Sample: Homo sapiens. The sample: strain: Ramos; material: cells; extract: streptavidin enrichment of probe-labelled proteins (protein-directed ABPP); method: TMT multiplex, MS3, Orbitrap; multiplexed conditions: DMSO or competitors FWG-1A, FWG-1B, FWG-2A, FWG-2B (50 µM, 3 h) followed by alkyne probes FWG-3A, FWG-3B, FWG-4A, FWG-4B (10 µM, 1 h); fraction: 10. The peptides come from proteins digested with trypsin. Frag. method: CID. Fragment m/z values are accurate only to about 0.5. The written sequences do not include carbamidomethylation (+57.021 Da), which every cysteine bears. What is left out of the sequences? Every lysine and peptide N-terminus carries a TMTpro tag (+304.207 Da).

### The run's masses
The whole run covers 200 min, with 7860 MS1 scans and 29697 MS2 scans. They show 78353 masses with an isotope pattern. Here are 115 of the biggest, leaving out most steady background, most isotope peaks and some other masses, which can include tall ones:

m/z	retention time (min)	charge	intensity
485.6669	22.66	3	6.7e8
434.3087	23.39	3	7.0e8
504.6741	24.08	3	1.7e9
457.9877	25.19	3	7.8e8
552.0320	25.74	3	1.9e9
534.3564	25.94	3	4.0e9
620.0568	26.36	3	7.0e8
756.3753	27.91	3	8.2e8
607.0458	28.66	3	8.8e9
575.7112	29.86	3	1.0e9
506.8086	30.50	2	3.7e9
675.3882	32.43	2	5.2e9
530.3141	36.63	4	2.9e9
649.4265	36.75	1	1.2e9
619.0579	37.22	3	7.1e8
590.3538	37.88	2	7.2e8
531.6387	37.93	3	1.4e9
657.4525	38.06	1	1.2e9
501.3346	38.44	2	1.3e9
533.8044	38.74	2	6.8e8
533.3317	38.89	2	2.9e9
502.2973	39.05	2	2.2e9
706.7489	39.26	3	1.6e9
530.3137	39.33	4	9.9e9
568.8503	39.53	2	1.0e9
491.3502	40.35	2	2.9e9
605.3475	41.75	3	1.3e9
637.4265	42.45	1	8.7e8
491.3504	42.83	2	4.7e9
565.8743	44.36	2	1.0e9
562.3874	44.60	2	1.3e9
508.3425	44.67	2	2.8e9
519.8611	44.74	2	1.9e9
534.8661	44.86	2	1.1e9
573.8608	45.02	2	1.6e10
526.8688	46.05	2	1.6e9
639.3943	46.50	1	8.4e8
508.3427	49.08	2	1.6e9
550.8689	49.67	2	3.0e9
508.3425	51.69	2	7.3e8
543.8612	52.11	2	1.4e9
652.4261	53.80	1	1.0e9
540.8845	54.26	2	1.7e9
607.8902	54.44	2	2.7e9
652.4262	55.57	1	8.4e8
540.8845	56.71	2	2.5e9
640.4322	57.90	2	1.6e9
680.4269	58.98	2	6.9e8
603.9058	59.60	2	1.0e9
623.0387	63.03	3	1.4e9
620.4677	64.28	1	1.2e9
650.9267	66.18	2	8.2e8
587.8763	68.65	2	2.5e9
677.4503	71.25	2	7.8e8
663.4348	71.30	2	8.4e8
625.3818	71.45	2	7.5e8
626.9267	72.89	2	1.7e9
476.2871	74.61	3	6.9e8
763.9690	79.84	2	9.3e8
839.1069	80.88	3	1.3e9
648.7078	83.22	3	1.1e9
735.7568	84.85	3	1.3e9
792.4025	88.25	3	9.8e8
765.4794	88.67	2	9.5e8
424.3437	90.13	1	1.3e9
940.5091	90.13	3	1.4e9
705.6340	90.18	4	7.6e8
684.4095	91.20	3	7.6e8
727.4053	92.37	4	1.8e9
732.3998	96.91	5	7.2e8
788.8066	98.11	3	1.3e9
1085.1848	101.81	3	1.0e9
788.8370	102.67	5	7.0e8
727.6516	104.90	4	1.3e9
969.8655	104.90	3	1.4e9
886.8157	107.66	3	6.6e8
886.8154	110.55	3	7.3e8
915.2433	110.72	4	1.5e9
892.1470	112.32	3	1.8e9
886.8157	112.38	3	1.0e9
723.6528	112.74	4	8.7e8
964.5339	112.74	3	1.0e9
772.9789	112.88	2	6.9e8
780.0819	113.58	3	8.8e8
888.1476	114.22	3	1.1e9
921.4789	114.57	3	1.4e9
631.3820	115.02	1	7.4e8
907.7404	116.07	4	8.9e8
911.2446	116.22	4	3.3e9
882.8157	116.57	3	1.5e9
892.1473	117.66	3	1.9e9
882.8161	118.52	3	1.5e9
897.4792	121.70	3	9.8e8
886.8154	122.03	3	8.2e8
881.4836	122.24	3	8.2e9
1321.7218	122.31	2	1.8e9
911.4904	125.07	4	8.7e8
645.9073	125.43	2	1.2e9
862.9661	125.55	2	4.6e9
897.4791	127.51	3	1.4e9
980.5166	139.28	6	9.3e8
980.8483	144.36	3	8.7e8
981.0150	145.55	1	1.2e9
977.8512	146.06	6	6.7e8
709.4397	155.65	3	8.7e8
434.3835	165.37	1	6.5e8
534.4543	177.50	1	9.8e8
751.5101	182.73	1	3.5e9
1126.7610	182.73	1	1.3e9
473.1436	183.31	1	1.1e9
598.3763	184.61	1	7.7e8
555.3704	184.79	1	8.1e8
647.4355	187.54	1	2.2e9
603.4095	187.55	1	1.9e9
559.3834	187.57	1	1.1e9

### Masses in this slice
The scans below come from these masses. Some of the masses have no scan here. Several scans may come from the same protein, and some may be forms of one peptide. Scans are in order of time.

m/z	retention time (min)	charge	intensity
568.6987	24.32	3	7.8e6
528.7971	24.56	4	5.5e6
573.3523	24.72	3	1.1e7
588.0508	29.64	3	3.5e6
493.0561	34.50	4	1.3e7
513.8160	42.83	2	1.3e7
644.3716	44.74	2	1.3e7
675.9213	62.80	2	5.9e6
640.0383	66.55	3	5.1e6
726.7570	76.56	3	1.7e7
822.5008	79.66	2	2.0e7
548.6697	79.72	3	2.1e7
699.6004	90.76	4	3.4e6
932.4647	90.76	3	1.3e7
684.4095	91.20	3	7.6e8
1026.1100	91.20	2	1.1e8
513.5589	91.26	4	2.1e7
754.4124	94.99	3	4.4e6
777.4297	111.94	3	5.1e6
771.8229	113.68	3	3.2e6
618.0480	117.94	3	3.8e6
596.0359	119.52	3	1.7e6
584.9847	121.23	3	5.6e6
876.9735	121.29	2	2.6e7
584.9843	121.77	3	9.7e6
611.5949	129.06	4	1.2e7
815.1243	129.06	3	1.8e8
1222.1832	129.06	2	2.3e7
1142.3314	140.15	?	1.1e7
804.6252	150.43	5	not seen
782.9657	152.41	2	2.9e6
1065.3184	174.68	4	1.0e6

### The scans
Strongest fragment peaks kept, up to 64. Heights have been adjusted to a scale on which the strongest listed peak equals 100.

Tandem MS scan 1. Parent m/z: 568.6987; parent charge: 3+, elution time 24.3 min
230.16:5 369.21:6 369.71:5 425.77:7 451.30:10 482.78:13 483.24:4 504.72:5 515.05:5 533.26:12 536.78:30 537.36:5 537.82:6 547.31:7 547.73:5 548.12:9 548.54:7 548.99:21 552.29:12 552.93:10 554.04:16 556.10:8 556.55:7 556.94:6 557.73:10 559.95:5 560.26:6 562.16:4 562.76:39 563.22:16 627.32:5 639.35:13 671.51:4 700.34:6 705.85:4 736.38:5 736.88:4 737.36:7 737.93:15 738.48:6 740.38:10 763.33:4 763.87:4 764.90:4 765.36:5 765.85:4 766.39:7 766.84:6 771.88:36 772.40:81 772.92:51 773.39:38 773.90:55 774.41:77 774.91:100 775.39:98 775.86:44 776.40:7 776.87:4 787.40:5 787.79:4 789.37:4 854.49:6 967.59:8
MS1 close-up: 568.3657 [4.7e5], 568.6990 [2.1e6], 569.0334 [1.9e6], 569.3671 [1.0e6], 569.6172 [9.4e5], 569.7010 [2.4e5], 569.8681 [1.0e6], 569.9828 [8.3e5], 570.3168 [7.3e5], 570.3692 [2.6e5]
Top candidate: KLNTSTK (prob. 90%)
Peak labels: {"369.21": "b1 2+", "425.77": "b2 2+", "451.30": "y1", "482.78": "b3 2+", "533.26": "b4 2+", "552.29": "y2", "562.76": "prec-H2O 3+", "627.32": "b6 2+", "639.35": "y3", "740.38": "y4", "854.49": "y5", "967.59": "y6"}

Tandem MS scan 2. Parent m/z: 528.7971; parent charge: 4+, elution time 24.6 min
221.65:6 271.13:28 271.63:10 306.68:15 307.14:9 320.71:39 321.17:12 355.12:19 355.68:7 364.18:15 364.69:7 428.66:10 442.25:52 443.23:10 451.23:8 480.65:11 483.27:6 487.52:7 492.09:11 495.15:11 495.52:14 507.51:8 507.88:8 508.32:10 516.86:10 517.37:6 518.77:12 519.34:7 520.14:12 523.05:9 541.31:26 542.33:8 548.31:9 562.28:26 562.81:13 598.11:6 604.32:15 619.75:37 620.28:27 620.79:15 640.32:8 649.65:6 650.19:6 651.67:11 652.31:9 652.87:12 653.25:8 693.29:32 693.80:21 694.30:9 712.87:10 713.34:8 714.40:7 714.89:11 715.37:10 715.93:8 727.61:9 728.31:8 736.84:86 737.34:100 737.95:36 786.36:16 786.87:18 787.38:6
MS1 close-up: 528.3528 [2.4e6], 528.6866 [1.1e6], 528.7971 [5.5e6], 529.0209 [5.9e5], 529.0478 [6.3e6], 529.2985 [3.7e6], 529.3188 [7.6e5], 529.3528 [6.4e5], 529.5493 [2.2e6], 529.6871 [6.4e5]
Top candidate: HVVSFDSSRPTSGK (prob. 99%)
Peak labels: {"221.65": "b1 2+", "271.13": "b2 2+", "320.71": "b3 2+", "364.18": "b4 2+", "442.25": "b1", "443.23": "b1 isotope", "451.23": "y1", "495.52": "b6 2+", "508.32": "y2", "541.31": "b2", "542.33": "b2 isotope", "562.28": "y8 2+", "619.75": "y9 2+", "640.32": "b3", "693.29": "y10 2+", "737.34": "y11 2+", "786.36": "y12 2+"}

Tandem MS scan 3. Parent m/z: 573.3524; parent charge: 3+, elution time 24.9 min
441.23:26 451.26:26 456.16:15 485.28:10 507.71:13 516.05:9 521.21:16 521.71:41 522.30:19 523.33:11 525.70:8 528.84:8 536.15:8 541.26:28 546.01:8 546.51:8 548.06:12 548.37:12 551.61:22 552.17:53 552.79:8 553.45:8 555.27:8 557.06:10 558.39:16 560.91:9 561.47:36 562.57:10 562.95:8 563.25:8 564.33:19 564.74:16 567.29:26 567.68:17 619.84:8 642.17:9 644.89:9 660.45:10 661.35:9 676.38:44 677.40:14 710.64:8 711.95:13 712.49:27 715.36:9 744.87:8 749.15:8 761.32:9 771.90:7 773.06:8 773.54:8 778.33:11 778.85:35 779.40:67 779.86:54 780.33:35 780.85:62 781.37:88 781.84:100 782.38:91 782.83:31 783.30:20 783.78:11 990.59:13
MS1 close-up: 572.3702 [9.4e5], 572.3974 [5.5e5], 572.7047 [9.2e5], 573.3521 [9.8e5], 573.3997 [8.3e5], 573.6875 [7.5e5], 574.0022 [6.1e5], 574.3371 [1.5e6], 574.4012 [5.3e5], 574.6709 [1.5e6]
Top candidate: KSSMPQK (prob. 80%) / something else (prob. 20%)
Peak labels: {"451.26": "y1", "521.71": "b4 2+", "561.47": "b5-H2O 2+ or y2-H2O", "567.68": "prec-H2O 3+", "676.38": "y3", "677.40": "y3 isotope"}

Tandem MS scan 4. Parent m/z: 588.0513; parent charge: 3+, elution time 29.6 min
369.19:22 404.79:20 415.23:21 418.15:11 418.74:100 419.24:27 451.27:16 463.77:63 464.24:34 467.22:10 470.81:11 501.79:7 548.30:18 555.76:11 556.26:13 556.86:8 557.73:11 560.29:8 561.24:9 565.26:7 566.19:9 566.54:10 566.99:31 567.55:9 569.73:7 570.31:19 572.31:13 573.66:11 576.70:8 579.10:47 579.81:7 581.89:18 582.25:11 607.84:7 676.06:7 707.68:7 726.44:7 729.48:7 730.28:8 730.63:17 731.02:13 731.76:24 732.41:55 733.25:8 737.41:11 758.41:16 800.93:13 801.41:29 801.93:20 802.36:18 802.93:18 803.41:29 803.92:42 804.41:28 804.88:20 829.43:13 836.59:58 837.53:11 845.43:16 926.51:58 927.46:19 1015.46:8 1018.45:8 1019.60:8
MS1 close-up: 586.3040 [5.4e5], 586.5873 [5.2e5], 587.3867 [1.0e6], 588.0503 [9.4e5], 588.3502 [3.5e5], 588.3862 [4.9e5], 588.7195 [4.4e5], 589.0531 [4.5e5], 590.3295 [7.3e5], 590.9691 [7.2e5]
Top candidate: KVPPPSPK (prob. 99%)
Peak labels: {"369.19": "b1 2+", "415.23": "y5 2+", "418.74": "b2 2+", "451.27": "y1", "463.77": "y6 2+", "548.30": "y2", "582.25": "prec-H2O 3+", "607.84": "b6 2+", "732.41": "y4", "733.25": "y4 isotope", "737.41": "b1", "829.43": "y5", "836.59": "b2", "837.53": "b2 isotope", "926.51": "y6", "927.46": "y6 isotope"}

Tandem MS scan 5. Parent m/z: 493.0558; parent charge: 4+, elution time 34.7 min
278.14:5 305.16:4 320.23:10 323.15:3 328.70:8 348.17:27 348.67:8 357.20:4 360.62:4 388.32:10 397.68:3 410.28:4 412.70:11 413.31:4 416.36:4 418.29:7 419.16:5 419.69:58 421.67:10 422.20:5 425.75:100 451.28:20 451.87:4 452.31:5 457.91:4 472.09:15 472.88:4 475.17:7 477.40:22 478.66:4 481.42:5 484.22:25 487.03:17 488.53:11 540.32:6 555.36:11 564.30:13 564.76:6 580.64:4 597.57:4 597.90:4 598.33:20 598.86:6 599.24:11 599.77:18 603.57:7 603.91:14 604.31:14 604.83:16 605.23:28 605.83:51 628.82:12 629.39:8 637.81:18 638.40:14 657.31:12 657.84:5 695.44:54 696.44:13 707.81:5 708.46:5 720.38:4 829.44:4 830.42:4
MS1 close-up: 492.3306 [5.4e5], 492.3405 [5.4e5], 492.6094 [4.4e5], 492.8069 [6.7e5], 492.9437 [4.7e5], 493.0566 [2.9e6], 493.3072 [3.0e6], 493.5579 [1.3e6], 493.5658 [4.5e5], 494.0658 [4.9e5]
Top candidate: LHTGEKPFK (prob. 80%) / IHTGEKPFK (prob. 15%)
The sequence fits with Ile and with Leu.
Peak labels (first sequence): {"348.17": "y3 2+ or b4-H2O 2+", "357.20": "b4 2+", "412.70": "b5-H2O 2+", "418.29": "b1", "419.69": "y5 3+", "421.67": "b5 2+", "425.75": "b6 3+", "451.28": "y1", "488.53": "prec-H2O 4+", "555.36": "b2", "564.30": "y4 2+", "598.33": "y2", "628.82": "y5 2+ or b6-H2O 2+", "637.81": "b6 2+", "657.31": "y6 2+", "695.44": "y3", "696.44": "y3 isotope"}

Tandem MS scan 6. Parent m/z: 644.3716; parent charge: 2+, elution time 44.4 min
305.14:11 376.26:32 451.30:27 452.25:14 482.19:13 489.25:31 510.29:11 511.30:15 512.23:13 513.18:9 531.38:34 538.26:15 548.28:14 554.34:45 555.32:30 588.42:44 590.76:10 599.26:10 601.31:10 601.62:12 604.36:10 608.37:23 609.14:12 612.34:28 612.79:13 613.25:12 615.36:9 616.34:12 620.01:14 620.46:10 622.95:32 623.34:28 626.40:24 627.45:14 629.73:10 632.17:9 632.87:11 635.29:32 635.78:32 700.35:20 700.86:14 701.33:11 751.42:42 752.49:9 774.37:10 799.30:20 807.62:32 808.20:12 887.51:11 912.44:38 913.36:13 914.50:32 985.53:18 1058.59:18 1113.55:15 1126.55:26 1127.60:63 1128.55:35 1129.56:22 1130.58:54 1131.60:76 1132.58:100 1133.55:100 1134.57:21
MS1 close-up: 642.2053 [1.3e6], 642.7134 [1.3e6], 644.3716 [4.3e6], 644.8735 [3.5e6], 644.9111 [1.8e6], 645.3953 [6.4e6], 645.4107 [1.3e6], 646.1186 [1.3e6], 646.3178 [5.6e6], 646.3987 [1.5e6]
Top candidate: ALVYYAQR (prob. 99%)
Peak labels: {"376.26": "b1", "489.25": "b2", "588.42": "b3", "635.29": "prec-H2O 2+", "700.35": "y5", "751.42": "b4", "752.49": "b4 isotope", "799.30": "y6", "912.44": "y7", "913.36": "y7 isotope", "914.50": "b5", "985.53": "b6", "1113.55": "b7"}

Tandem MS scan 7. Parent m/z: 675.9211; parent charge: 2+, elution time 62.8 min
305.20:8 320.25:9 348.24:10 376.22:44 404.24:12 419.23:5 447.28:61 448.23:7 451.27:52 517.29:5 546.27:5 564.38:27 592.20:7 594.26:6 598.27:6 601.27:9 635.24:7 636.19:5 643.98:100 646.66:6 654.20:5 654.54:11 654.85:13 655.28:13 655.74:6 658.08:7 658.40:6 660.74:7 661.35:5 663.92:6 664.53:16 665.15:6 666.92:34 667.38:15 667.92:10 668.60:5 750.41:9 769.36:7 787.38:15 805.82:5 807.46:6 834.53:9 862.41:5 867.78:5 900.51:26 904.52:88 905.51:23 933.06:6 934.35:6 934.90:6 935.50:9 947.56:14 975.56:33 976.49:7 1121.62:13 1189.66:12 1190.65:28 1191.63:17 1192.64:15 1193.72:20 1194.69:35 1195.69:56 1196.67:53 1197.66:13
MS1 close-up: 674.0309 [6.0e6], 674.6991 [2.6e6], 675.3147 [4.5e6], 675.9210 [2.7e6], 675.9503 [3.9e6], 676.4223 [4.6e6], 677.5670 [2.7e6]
Top candidate: AAPGWLK (prob. 99%)
Peak labels: {"348.24": "a1", "376.22": "b1", "404.24": "y4 2+", "419.23": "a2", "447.28": "b2", "448.23": "b2 isotope", "451.27": "y1", "546.27": "y2-H2O", "564.38": "y2", "601.27": "b4", "666.92": "prec-H2O 2+", "750.41": "y3", "769.36": "b5-H2O", "787.38": "b5", "807.46": "y4", "900.51": "b6", "904.52": "y5", "905.51": "y5 isotope", "975.56": "y6", "976.49": "y6 isotope"}

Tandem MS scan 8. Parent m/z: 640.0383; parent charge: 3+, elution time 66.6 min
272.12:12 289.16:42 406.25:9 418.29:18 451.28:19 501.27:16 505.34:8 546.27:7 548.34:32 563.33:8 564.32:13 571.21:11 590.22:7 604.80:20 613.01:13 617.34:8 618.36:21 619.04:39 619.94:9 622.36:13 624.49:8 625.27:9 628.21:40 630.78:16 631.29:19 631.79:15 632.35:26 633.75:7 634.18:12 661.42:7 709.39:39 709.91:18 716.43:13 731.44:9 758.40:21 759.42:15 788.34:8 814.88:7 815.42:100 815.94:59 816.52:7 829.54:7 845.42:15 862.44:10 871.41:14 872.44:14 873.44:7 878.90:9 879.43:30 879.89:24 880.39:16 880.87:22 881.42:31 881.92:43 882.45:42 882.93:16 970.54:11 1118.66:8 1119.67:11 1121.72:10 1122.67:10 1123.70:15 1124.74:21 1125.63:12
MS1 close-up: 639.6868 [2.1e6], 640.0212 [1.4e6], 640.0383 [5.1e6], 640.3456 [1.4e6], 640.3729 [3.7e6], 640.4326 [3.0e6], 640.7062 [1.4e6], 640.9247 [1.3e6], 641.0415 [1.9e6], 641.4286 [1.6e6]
Top candidate: TVFGYLKPDNR (prob. 99%)
Peak labels: {"272.12": "y2-NH3", "289.16": "y2", "406.25": "b1", "501.27": "y4", "505.34": "b2", "624.49": "a3", "633.75": "y8 2+", "709.91": "b7 2+", "758.40": "b8 2+", "815.42": "b9 2+"}

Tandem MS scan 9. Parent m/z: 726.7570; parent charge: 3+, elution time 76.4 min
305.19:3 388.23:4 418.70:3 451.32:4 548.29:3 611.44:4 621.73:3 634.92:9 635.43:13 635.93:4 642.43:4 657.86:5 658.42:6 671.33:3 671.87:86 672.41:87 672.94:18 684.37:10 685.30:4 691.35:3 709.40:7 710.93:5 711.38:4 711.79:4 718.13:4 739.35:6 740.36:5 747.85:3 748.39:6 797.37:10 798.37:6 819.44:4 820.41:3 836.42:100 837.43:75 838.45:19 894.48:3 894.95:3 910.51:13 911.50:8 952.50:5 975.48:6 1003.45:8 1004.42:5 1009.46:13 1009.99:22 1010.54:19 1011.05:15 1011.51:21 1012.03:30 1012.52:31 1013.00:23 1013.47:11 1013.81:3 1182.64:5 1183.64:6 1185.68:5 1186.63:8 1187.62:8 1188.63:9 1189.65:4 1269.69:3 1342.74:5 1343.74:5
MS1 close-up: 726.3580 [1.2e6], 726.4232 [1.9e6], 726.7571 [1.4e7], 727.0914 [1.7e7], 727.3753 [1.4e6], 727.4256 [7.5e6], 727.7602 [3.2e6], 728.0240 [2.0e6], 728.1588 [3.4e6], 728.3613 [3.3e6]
Top candidate: SYELLKPPPICPR (prob. 99%)
Peak labels: {"418.70": "y7 2+", "634.92": "y8 2+", "642.43": "y5", "672.41": "b6 2+", "684.37": "b3", "685.30": "b3 isotope", "691.35": "y9 2+", "739.35": "y6", "747.85": "y10 2+", "797.37": "b4", "798.37": "b4 isotope", "836.42": "y7", "910.51": "b5", "911.50": "b5 isotope", "1342.74": "b6", "1343.74": "b6 isotope"}

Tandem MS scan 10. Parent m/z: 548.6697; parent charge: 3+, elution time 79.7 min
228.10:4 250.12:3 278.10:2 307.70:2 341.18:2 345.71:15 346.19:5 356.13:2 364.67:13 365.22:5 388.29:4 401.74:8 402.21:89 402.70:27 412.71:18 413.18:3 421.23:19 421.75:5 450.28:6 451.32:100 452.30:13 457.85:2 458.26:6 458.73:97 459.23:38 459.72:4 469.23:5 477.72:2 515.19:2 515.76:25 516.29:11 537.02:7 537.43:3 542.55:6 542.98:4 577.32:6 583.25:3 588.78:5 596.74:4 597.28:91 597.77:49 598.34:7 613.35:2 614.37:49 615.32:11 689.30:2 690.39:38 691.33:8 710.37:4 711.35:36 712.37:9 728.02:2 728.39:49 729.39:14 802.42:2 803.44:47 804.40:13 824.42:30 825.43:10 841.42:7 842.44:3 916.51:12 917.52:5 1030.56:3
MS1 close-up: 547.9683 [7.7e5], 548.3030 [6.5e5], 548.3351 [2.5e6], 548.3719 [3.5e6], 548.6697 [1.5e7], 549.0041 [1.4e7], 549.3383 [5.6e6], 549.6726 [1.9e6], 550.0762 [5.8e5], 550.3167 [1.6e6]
Top candidate: ASNLLLNYK (prob. 99%)
Peak labels: {"345.71": "b4 2+", "364.67": "y3 2+", "402.21": "b5 2+", "412.71": "y4-NH3 2+ or y4-H2O 2+", "421.23": "y4 2+", "451.32": "y1", "452.30": "y1 isotope", "458.73": "b6 2+", "477.72": "y5 2+", "515.76": "b7 2+", "577.32": "b3", "597.28": "b8 2+", "614.37": "y2", "615.32": "y2 isotope", "690.39": "b4", "691.33": "b4 isotope", "710.37": "y3-H2O", "711.35": "y3-NH3", "712.37": "y3-NH3 isotope", "728.39": "y3", "729.39": "y3 isotope", "803.44": "b5", "804.40": "b5 isotope", "841.42": "y4", "842.44": "y4 isotope", "916.51": "b6", "917.52": "b6 isotope", "1030.56": "b7"}

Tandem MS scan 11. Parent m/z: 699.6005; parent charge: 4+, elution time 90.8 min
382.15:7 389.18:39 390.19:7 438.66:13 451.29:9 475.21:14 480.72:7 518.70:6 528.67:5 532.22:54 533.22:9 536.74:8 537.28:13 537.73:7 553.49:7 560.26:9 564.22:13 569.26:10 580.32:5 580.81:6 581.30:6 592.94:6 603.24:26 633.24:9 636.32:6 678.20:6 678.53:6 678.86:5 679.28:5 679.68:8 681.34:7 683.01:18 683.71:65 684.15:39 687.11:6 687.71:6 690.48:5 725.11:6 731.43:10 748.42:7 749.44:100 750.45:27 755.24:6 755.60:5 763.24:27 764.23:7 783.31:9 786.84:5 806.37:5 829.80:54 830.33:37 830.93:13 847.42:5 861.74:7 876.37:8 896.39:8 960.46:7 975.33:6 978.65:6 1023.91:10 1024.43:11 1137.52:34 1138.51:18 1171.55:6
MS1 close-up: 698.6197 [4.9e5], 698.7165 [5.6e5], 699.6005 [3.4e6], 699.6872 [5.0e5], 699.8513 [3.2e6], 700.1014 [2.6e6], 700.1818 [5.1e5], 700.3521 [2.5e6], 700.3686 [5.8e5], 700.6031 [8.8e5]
Top candidate: VMTIPYQPM(ox)PASSPVICAGGQDR (prob. 99%)
Peak labels: {"382.15": "y7 2+", "438.66": "y8 2+", "475.21": "y4", "532.22": "y5", "533.22": "y5 isotope", "536.74": "y10 2+", "569.26": "b7 2+", "580.32": "y11 2+", "603.24": "y6", "636.32": "b3", "731.43": "b4-H2O", "749.44": "b4", "750.45": "b4 isotope", "763.24": "y7", "764.23": "y7 isotope", "829.80": "y16 2+", "876.37": "y8", "960.46": "b15 2+", "1024.43": "y19 2+", "1137.52": "b7", "1138.51": "b7 isotope"}

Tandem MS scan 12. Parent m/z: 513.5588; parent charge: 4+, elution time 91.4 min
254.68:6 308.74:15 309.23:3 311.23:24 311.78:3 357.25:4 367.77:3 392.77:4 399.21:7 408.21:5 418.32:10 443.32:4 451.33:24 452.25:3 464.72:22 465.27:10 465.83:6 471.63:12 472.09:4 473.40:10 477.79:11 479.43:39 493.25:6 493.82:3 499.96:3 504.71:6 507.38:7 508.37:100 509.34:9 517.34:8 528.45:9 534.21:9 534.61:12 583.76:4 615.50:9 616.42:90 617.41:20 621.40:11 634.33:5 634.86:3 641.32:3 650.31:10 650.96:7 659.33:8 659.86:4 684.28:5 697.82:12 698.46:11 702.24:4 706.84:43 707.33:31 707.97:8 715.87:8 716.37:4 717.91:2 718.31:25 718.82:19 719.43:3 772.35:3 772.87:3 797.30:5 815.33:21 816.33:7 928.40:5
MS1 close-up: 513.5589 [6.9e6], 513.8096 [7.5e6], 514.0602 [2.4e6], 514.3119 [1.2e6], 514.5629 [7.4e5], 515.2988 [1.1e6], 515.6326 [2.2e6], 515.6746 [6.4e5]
Top candidate: LVVPATQCGSLIGK (prob. 99%)
Peak labels: {"254.68": "y2 2+", "308.74": "b3 2+", "311.23": "y3 2+", "367.77": "y4 2+", "418.32": "b1", "451.33": "y1", "452.25": "y1 isotope", "507.38": "b7 2+", "508.37": "y2", "517.34": "b2", "583.76": "y8 2+", "616.42": "b3", "617.41": "b3 isotope", "621.40": "y3", "634.33": "y9 2+", "659.33": "b10 2+", "706.84": "b11-H2O 2+", "715.87": "b11 2+", "718.31": "y11 2+"}

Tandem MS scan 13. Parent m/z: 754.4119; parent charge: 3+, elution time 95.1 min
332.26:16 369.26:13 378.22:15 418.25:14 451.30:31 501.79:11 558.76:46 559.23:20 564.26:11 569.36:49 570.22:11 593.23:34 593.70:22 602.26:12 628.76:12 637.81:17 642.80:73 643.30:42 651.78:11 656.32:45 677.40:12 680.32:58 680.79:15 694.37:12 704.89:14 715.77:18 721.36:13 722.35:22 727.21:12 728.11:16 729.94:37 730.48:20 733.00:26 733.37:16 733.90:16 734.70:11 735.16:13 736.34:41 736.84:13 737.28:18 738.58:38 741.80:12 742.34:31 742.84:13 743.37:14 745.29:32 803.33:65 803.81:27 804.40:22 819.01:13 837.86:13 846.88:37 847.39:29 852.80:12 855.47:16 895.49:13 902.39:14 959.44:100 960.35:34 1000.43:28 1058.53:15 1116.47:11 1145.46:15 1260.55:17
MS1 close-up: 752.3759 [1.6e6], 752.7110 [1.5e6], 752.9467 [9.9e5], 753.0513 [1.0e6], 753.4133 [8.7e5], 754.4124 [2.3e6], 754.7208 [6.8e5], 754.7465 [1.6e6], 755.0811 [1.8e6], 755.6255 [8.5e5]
Top candidate: LLHSFVDSVGVM(ox)SPPLSR (prob. 99%)
Peak labels: {"378.22": "b4 2+", "418.25": "b1", "558.76": "b7 2+", "569.36": "y5", "570.22": "y5 isotope", "602.26": "b8 2+", "642.80": "b9-H2O 2+", "651.78": "b9 2+", "656.32": "y6", "680.32": "y13 2+ or b10 2+", "729.94": "b11 2+", "803.33": "y7", "837.86": "b13-H2O 2+", "846.88": "b13 2+", "895.49": "b14 2+", "902.39": "y8", "959.44": "y9", "960.35": "y9 isotope", "1000.43": "b16 2+", "1058.53": "y10", "1116.47": "b7", "1145.46": "y11", "1260.55": "y12"}

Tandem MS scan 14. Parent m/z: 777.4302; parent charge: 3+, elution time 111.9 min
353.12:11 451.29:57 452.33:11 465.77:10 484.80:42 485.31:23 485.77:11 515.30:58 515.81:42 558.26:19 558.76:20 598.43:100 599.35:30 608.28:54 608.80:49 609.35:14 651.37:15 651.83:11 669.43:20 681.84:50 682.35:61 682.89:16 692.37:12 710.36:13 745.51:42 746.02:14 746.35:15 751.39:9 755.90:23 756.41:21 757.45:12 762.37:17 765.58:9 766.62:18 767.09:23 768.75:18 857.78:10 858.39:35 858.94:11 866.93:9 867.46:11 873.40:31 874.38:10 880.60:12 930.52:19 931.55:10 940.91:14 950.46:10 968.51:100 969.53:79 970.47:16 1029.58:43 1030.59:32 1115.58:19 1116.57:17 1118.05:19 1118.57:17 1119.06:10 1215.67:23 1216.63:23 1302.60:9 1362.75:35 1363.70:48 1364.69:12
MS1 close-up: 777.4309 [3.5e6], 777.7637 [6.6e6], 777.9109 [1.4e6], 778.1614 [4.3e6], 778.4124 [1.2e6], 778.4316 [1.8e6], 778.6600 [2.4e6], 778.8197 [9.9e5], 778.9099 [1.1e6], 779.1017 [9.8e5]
Top candidate: IQQAGQVWFPDSAFK (prob. 99%)
Peak labels: {"451.29": "y1", "452.33": "y1 isotope", "484.80": "y6 2+", "515.30": "b7 2+", "558.76": "y7 2+", "598.43": "y2", "599.35": "y2 isotope", "608.28": "b8 2+", "651.83": "y8 2+", "669.43": "y3", "682.35": "b9 2+", "745.51": "b4", "755.90": "y10-H2O 2+", "756.41": "y4", "757.45": "y4 isotope", "866.93": "b13 2+", "930.52": "b6", "931.55": "b6 isotope", "968.51": "y6", "969.53": "y6 isotope", "1029.58": "b7", "1030.59": "b7 isotope", "1115.58": "y7", "1116.57": "y7 isotope", "1215.67": "b8", "1362.75": "b9"}

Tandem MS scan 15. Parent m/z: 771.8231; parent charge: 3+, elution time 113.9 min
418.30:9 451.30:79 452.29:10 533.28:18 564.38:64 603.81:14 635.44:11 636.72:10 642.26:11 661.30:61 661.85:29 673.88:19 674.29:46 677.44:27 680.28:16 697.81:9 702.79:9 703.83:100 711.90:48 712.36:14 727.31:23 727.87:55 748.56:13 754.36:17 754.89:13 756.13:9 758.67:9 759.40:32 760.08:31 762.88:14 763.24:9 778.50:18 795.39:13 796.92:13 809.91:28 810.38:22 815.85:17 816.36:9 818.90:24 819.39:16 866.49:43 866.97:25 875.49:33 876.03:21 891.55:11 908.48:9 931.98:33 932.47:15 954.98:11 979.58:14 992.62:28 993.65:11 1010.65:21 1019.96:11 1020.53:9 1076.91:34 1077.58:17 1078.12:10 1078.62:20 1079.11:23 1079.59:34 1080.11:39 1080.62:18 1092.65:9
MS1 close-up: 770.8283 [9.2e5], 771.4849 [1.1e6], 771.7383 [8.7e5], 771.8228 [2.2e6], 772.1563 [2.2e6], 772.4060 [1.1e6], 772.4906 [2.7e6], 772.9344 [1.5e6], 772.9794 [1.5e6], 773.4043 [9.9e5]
Top candidate: LNKLEDTITLIK (prob. 99%)
Peak labels: {"418.30": "b1", "451.30": "y1", "452.29": "y1 isotope", "564.38": "y2", "603.81": "b5 2+", "661.30": "b6 2+", "677.44": "y3", "711.90": "b7 2+", "778.50": "y4", "818.90": "b9 2+", "875.49": "b10 2+", "891.55": "y5 or y10 2+", "931.98": "b11 2+", "992.62": "y6", "993.65": "y6 isotope", "1077.58": "b4"}

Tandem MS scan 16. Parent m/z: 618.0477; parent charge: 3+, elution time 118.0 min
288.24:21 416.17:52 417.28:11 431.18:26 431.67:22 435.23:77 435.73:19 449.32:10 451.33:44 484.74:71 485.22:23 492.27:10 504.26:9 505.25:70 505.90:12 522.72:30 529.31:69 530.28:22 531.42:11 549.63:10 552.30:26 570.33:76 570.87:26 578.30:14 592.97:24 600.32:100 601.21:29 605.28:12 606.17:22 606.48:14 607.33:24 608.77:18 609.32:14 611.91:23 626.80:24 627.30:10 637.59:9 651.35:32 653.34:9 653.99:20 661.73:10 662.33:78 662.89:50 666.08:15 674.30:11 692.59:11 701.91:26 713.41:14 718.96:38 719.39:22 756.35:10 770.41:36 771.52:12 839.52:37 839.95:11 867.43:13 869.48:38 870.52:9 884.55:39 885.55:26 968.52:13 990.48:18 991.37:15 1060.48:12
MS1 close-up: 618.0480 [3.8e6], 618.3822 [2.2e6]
Top candidate: SIPPGLVNGLALQLR (prob. 99%)
Peak labels: {"288.24": "y2", "416.17": "y3", "417.28": "y3 isotope", "484.74": "b7 2+", "492.27": "y9 2+", "505.25": "b2", "529.31": "y4", "530.28": "y4 isotope", "570.33": "b9 2+", "600.32": "y5", "601.21": "y5 isotope", "626.80": "b10 2+", "653.34": "b11-H2O 2+", "662.33": "b11 2+", "674.30": "y13 2+", "713.41": "y6", "718.96": "b12 2+", "756.35": "b5", "770.41": "y7", "771.52": "y7 isotope", "839.52": "b14 2+", "867.43": "y8-NH3", "869.48": "b6", "870.52": "b6 isotope", "884.55": "y8", "885.55": "y8 isotope", "968.52": "b7"}

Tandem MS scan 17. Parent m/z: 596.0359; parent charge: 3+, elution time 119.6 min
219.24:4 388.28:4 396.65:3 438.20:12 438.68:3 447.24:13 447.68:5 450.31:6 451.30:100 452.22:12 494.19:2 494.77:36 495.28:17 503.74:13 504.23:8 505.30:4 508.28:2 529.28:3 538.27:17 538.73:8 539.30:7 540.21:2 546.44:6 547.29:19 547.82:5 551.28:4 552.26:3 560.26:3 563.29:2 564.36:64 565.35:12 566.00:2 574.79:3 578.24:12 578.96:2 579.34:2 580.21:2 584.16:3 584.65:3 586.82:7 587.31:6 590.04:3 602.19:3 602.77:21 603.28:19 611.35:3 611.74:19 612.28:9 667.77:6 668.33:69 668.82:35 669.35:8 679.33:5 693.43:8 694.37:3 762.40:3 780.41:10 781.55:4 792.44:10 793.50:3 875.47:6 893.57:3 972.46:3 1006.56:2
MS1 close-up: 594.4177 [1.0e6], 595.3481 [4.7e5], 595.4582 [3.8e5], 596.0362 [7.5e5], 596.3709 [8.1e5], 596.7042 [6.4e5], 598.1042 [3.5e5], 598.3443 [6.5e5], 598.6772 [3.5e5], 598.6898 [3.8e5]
Top candidate: QFVLTLSELK (prob. 98%)
Peak labels: {"438.20": "b5-H2O 2+ or y5-H2O 2+", "447.24": "y5 2+ or b5 2+", "451.30": "y1", "452.22": "y1 isotope", "494.77": "b6-H2O 2+", "503.74": "b6 2+", "538.27": "b7-H2O 2+", "547.29": "b7 2+ or y2-NH3", "563.29": "b2-NH3", "564.36": "y2", "565.35": "y2 isotope", "602.77": "b8-H2O 2+", "611.74": "b8 2+", "668.33": "b9 2+", "679.33": "b3", "693.43": "y3", "694.37": "y3 isotope", "762.40": "y4-H2O", "780.41": "y4", "781.55": "y4 isotope", "792.44": "b4", "793.50": "b4 isotope", "1006.56": "b6"}

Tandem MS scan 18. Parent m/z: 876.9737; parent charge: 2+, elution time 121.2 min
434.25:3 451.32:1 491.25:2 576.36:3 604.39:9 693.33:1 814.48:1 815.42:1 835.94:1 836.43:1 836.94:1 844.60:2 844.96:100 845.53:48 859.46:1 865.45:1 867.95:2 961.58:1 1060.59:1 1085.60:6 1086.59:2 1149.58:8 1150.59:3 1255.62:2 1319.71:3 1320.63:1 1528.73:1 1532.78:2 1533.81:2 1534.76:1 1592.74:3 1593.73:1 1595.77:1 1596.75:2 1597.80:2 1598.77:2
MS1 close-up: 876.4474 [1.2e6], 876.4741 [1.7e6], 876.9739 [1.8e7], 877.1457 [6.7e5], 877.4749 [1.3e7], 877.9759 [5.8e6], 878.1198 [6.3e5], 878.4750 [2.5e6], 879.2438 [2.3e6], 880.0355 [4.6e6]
Top candidate: EGLPLM(ox)VFANWR (prob. 90%)
Peak labels: {"434.25": "b1", "491.25": "b2", "576.36": "a3", "604.39": "b3", "693.33": "y5", "814.48": "b5", "1060.59": "b7", "1149.58": "y9", "1150.59": "y9 isotope", "1319.71": "y11", "1320.63": "y11 isotope"}

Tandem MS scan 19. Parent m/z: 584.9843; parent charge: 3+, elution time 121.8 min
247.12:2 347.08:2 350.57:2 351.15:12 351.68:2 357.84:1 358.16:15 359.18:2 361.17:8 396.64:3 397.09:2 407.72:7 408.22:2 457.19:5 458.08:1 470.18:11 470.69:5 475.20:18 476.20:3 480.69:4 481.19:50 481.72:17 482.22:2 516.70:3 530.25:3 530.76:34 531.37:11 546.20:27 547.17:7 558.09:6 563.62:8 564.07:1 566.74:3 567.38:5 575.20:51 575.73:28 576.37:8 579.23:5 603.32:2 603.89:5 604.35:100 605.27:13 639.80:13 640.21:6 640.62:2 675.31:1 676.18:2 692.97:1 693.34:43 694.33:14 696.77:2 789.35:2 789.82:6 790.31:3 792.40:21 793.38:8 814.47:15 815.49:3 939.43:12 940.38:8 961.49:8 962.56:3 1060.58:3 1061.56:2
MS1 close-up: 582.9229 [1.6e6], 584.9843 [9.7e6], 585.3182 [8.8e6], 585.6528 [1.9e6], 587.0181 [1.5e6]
The same neutral mass as scan 18, at another charge. Recurring here: that scan's b5, b7 and y5.
Top candidate: EGLPLM(ox)VFANWR (prob. 99%)
Peak labels: {"351.15": "b4 2+", "361.17": "y2", "396.64": "y6 2+", "457.19": "y3-H2O", "458.08": "y3-H2O isotope", "470.18": "y7 2+", "475.20": "y3", "476.20": "y3 isotope", "481.19": "b6 2+", "530.76": "b7 2+", "546.20": "y4", "547.17": "y4 isotope", "575.20": "y9 2+", "604.35": "b3 or b8 2+", "639.80": "b9 2+", "693.34": "y5", "694.33": "y5 isotope", "789.82": "b11 2+", "792.40": "y6", "793.38": "y6 isotope", "814.47": "b5", "815.49": "b5 isotope", "939.43": "y7", "940.38": "y7 isotope", "961.49": "b6", "962.56": "b6 isotope", "1060.58": "b7", "1061.56": "b7 isotope"}

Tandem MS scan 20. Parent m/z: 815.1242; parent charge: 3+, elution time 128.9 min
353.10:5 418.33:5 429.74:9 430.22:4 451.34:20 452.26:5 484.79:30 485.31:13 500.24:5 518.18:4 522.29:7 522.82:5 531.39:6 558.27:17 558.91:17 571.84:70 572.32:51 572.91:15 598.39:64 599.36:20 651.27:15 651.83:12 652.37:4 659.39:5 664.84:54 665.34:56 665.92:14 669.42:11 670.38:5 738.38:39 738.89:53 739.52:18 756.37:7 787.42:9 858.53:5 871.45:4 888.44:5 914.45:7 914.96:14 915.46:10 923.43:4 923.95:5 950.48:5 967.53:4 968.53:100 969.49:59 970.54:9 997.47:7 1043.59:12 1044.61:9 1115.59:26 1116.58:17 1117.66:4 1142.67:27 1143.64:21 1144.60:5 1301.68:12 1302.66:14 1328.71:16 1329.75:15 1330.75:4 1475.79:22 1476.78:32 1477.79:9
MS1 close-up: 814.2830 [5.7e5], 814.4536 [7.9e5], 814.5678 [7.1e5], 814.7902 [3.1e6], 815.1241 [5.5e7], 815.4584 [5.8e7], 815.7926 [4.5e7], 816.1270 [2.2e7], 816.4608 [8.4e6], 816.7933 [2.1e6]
Relative to scan 14, the neutral mass is about 113.08 Da heavier. The peaks in common include scan 14's y1, y2, y3, y6, y6 2+, y7 and y7 2+. Moved by the same mass, divided by the ion's charge: scan 14's b4 to 858.53 (b5 here), b6 to 1043.59 (b7 here), b7 to 1142.67 (b8 here), b7 2+ to 571.84 (b8 2+ here), b8 to 1328.71 (b9 here).
Top candidate: IIQQAGQVWFPDSAFK (prob. 99%)
Peak labels: {"418.33": "b1", "429.74": "b5 2+", "451.34": "y1", "452.26": "y1 isotope", "484.79": "y6 2+", "522.29": "b7 2+", "531.39": "b2", "558.27": "y7 2+", "571.84": "b8 2+", "598.39": "y2", "599.36": "y2 isotope", "651.27": "y8 2+", "659.39": "b3", "665.34": "b9 2+", "669.42": "y3", "670.38": "y3 isotope", "738.89": "b10 2+", "787.42": "b4 or b11 2+", "858.53": "b5", "871.45": "y5", "888.44": "b13 2+", "914.45": "b14-H2O 2+", "915.46": "b6", "923.95": "b14 2+", "950.48": "y6-H2O", "968.53": "y6", "969.49": "y6 isotope", "1043.59": "b7", "1044.61": "b7 isotope", "1115.59": "y7", "1116.58": "y7 isotope", "1142.67": "b8", "1143.64": "b8 isotope", "1301.68": "y8", "1328.71": "b9", "1329.75": "b9 isotope", "1475.79": "b10"}

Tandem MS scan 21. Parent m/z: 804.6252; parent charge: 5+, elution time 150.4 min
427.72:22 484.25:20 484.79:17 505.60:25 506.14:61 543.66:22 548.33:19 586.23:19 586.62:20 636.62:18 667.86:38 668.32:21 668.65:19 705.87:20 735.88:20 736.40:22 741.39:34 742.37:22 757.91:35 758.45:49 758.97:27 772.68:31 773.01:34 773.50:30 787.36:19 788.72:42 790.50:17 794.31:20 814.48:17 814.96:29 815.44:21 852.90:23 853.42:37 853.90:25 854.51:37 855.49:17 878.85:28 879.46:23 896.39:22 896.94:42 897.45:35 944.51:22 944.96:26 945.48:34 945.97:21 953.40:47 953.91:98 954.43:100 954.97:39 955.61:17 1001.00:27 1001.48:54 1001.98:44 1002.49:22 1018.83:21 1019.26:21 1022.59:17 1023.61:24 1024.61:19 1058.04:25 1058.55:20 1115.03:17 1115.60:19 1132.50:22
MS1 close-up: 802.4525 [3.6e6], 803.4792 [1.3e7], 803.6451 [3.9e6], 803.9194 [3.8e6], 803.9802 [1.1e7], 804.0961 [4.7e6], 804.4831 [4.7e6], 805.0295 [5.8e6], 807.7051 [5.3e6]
Top candidate: AFAM(ox)IIDKLEEDINSSM(ox)TNSTAASRPPVTLR (prob. 90%)
Peak labels: {"741.39": "b4", "757.91": "b8 2+", "814.48": "b9 2+", "853.42": "y16 2+", "854.51": "b5", "855.49": "b5 isotope", "896.94": "y17 2+", "953.91": "y18 2+", "1001.00": "b12 2+ or y19-H2O 2+"}

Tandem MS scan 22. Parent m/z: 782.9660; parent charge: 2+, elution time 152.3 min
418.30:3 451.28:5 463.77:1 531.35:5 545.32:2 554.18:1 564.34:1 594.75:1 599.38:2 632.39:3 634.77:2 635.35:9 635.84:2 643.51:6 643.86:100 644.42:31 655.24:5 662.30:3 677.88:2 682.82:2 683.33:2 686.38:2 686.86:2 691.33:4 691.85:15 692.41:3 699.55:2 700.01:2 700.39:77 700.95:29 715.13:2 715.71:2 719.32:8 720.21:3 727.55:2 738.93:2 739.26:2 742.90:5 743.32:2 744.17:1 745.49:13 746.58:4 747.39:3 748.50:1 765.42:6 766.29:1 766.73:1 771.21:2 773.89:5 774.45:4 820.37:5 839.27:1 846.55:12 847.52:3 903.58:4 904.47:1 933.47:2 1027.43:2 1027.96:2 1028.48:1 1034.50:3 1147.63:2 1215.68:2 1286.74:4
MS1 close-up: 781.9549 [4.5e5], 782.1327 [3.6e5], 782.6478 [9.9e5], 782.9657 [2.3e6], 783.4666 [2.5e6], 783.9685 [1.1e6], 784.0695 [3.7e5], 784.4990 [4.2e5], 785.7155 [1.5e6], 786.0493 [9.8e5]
Top candidate: IITLTGPTNAIF (prob. 99%)
Peak labels: {"418.30": "b1", "531.35": "b2", "632.39": "b3", "662.30": "y6", "719.32": "y7", "720.21": "y7 isotope", "745.49": "b4", "746.58": "b4 isotope", "773.89": "prec-H2O 2+", "820.37": "y8", "846.55": "b5", "847.52": "b5 isotope", "903.58": "b6", "904.47": "b6 isotope", "1034.50": "y10", "1147.63": "y11", "1215.68": "b9", "1286.74": "b10"}

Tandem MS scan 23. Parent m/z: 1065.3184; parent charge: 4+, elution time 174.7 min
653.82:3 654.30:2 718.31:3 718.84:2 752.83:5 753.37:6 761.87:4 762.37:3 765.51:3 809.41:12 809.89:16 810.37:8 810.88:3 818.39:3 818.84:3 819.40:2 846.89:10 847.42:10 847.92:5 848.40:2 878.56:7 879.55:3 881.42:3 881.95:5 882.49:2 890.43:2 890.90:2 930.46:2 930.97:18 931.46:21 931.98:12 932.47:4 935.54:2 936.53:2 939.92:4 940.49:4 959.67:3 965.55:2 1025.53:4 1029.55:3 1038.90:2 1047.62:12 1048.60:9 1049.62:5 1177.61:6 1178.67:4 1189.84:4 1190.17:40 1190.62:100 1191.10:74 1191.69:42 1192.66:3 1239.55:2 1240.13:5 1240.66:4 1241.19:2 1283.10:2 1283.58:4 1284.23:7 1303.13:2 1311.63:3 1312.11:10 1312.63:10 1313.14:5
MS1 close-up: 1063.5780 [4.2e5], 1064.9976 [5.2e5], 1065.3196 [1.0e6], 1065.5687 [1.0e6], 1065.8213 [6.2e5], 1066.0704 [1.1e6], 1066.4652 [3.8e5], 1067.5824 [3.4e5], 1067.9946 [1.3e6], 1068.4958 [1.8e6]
Top candidate: FVDVLGLEEESLGSVPAPACALLLLFPLTAQHENFR isolated at M+1 (prob. 90%)
Peak labels: {"765.51": "b4", "846.89": "b13 2+", "878.56": "b5", "879.55": "b5 isotope", "935.54": "b6", "1177.61": "b8", "1178.67": "b8 isotope", "1190.62": "y21 2+", "1312.11": "y24 2+"}

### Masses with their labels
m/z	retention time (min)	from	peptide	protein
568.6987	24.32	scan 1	KLNTSTK	ATAD5
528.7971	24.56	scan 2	HVVSFDSSRPTSGK	IKZF3
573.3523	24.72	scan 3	KSSMPQK (uncertain)	IKZF3 (or a close relative), if the peptide is right
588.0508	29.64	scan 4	KVPPPSPK	ATAD5
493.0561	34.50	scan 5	LHTGEKPFK (I or L uncertain)	IKZF3 (or a close relative)
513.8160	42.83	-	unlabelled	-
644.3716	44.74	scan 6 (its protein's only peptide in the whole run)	ALVYYAQR	LIPE (rests on one peptide)
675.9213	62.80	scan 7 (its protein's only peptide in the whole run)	AAPGWLK	SAYSD1 (rests on one peptide)
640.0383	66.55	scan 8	TVFGYLKPDNR	SCML2
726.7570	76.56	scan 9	SYELLKPPPICPR	IKZF3
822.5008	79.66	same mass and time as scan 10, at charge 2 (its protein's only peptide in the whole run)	ASNLLLNYK	VRK1 (rests on one peptide)
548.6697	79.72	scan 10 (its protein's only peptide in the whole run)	ASNLLLNYK	VRK1 (rests on one peptide)
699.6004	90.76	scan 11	VMTIPYQPM(ox)PASSPVICAGGQDR	PCBP1
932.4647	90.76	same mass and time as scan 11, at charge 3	VMTIPYQPM(ox)PASSPVICAGGQDR	PCBP1
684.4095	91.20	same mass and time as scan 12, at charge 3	LVVPATQCGSLIGK	PCBP1
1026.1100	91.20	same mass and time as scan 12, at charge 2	LVVPATQCGSLIGK	PCBP1
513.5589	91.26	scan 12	LVVPATQCGSLIGK	PCBP1
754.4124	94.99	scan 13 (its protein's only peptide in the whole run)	LLHSFVDSVGVM(ox)SPPLSR	SREBF2 (rests on one peptide)
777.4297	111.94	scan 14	IQQAGQVWFPDSAFK	ACACA
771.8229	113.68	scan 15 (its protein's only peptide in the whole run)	LNKLEDTITLIK	PRMT3 (rests on one peptide)
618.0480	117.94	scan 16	SIPPGLVNGLALQLR	BID
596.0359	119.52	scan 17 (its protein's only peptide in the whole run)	QFVLTLSELK	POLR3E (rests on one peptide)
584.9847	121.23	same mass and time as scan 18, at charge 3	EGLPLM(ox)VFANWR	ACACA
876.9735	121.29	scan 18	EGLPLM(ox)VFANWR	ACACA
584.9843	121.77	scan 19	EGLPLM(ox)VFANWR	ACACA
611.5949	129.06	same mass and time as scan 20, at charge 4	IIQQAGQVWFPDSAFK	ACACA
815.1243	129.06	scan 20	IIQQAGQVWFPDSAFK	ACACA
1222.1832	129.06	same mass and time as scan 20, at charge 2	IIQQAGQVWFPDSAFK	ACACA
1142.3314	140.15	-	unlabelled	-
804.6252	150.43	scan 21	AFAM(ox)IIDKLEEDINSSM(ox)TNSTAASRPPVTLR	PCBP1
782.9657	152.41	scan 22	IITLTGPTNAIF	PCBP1
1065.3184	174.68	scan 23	FVDVLGLEEESLGSVPAPACALLLLFPLTAQHENFR isolated at M+1	UCHL1

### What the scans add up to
- Scans 1 and 4: 2 peptides of ATPase family AAA domain-containing protein 5 (ATAD5, Q96QE3). These scans cover residues 780-786 and 1217-1224 of its 1844 residues.
- Scans 2, 5 and 9: 3 peptides of Zinc finger protein Aiolos (IKZF3, Q9UKT9). These scans cover residues 104-117, 167-175 and 424-436 of its 509 residues. 1 of the peptides could also come from a close relative. Scan 3 may belong here too.
- Scans 11, 12, 21 and 22: 4 peptides of Poly(rC)-binding protein 1 (PCBP1, Q15365). These scans cover residues 58-69, 71-115 and 178-200 of its 356 residues.
- Scans 14, 18, 19 and 20: 3 peptides of Acetyl-CoA carboxylase 1 (ACACA, Q13085). These scans cover residues 2010-2025 and 2036-2047 of its 2346 residues.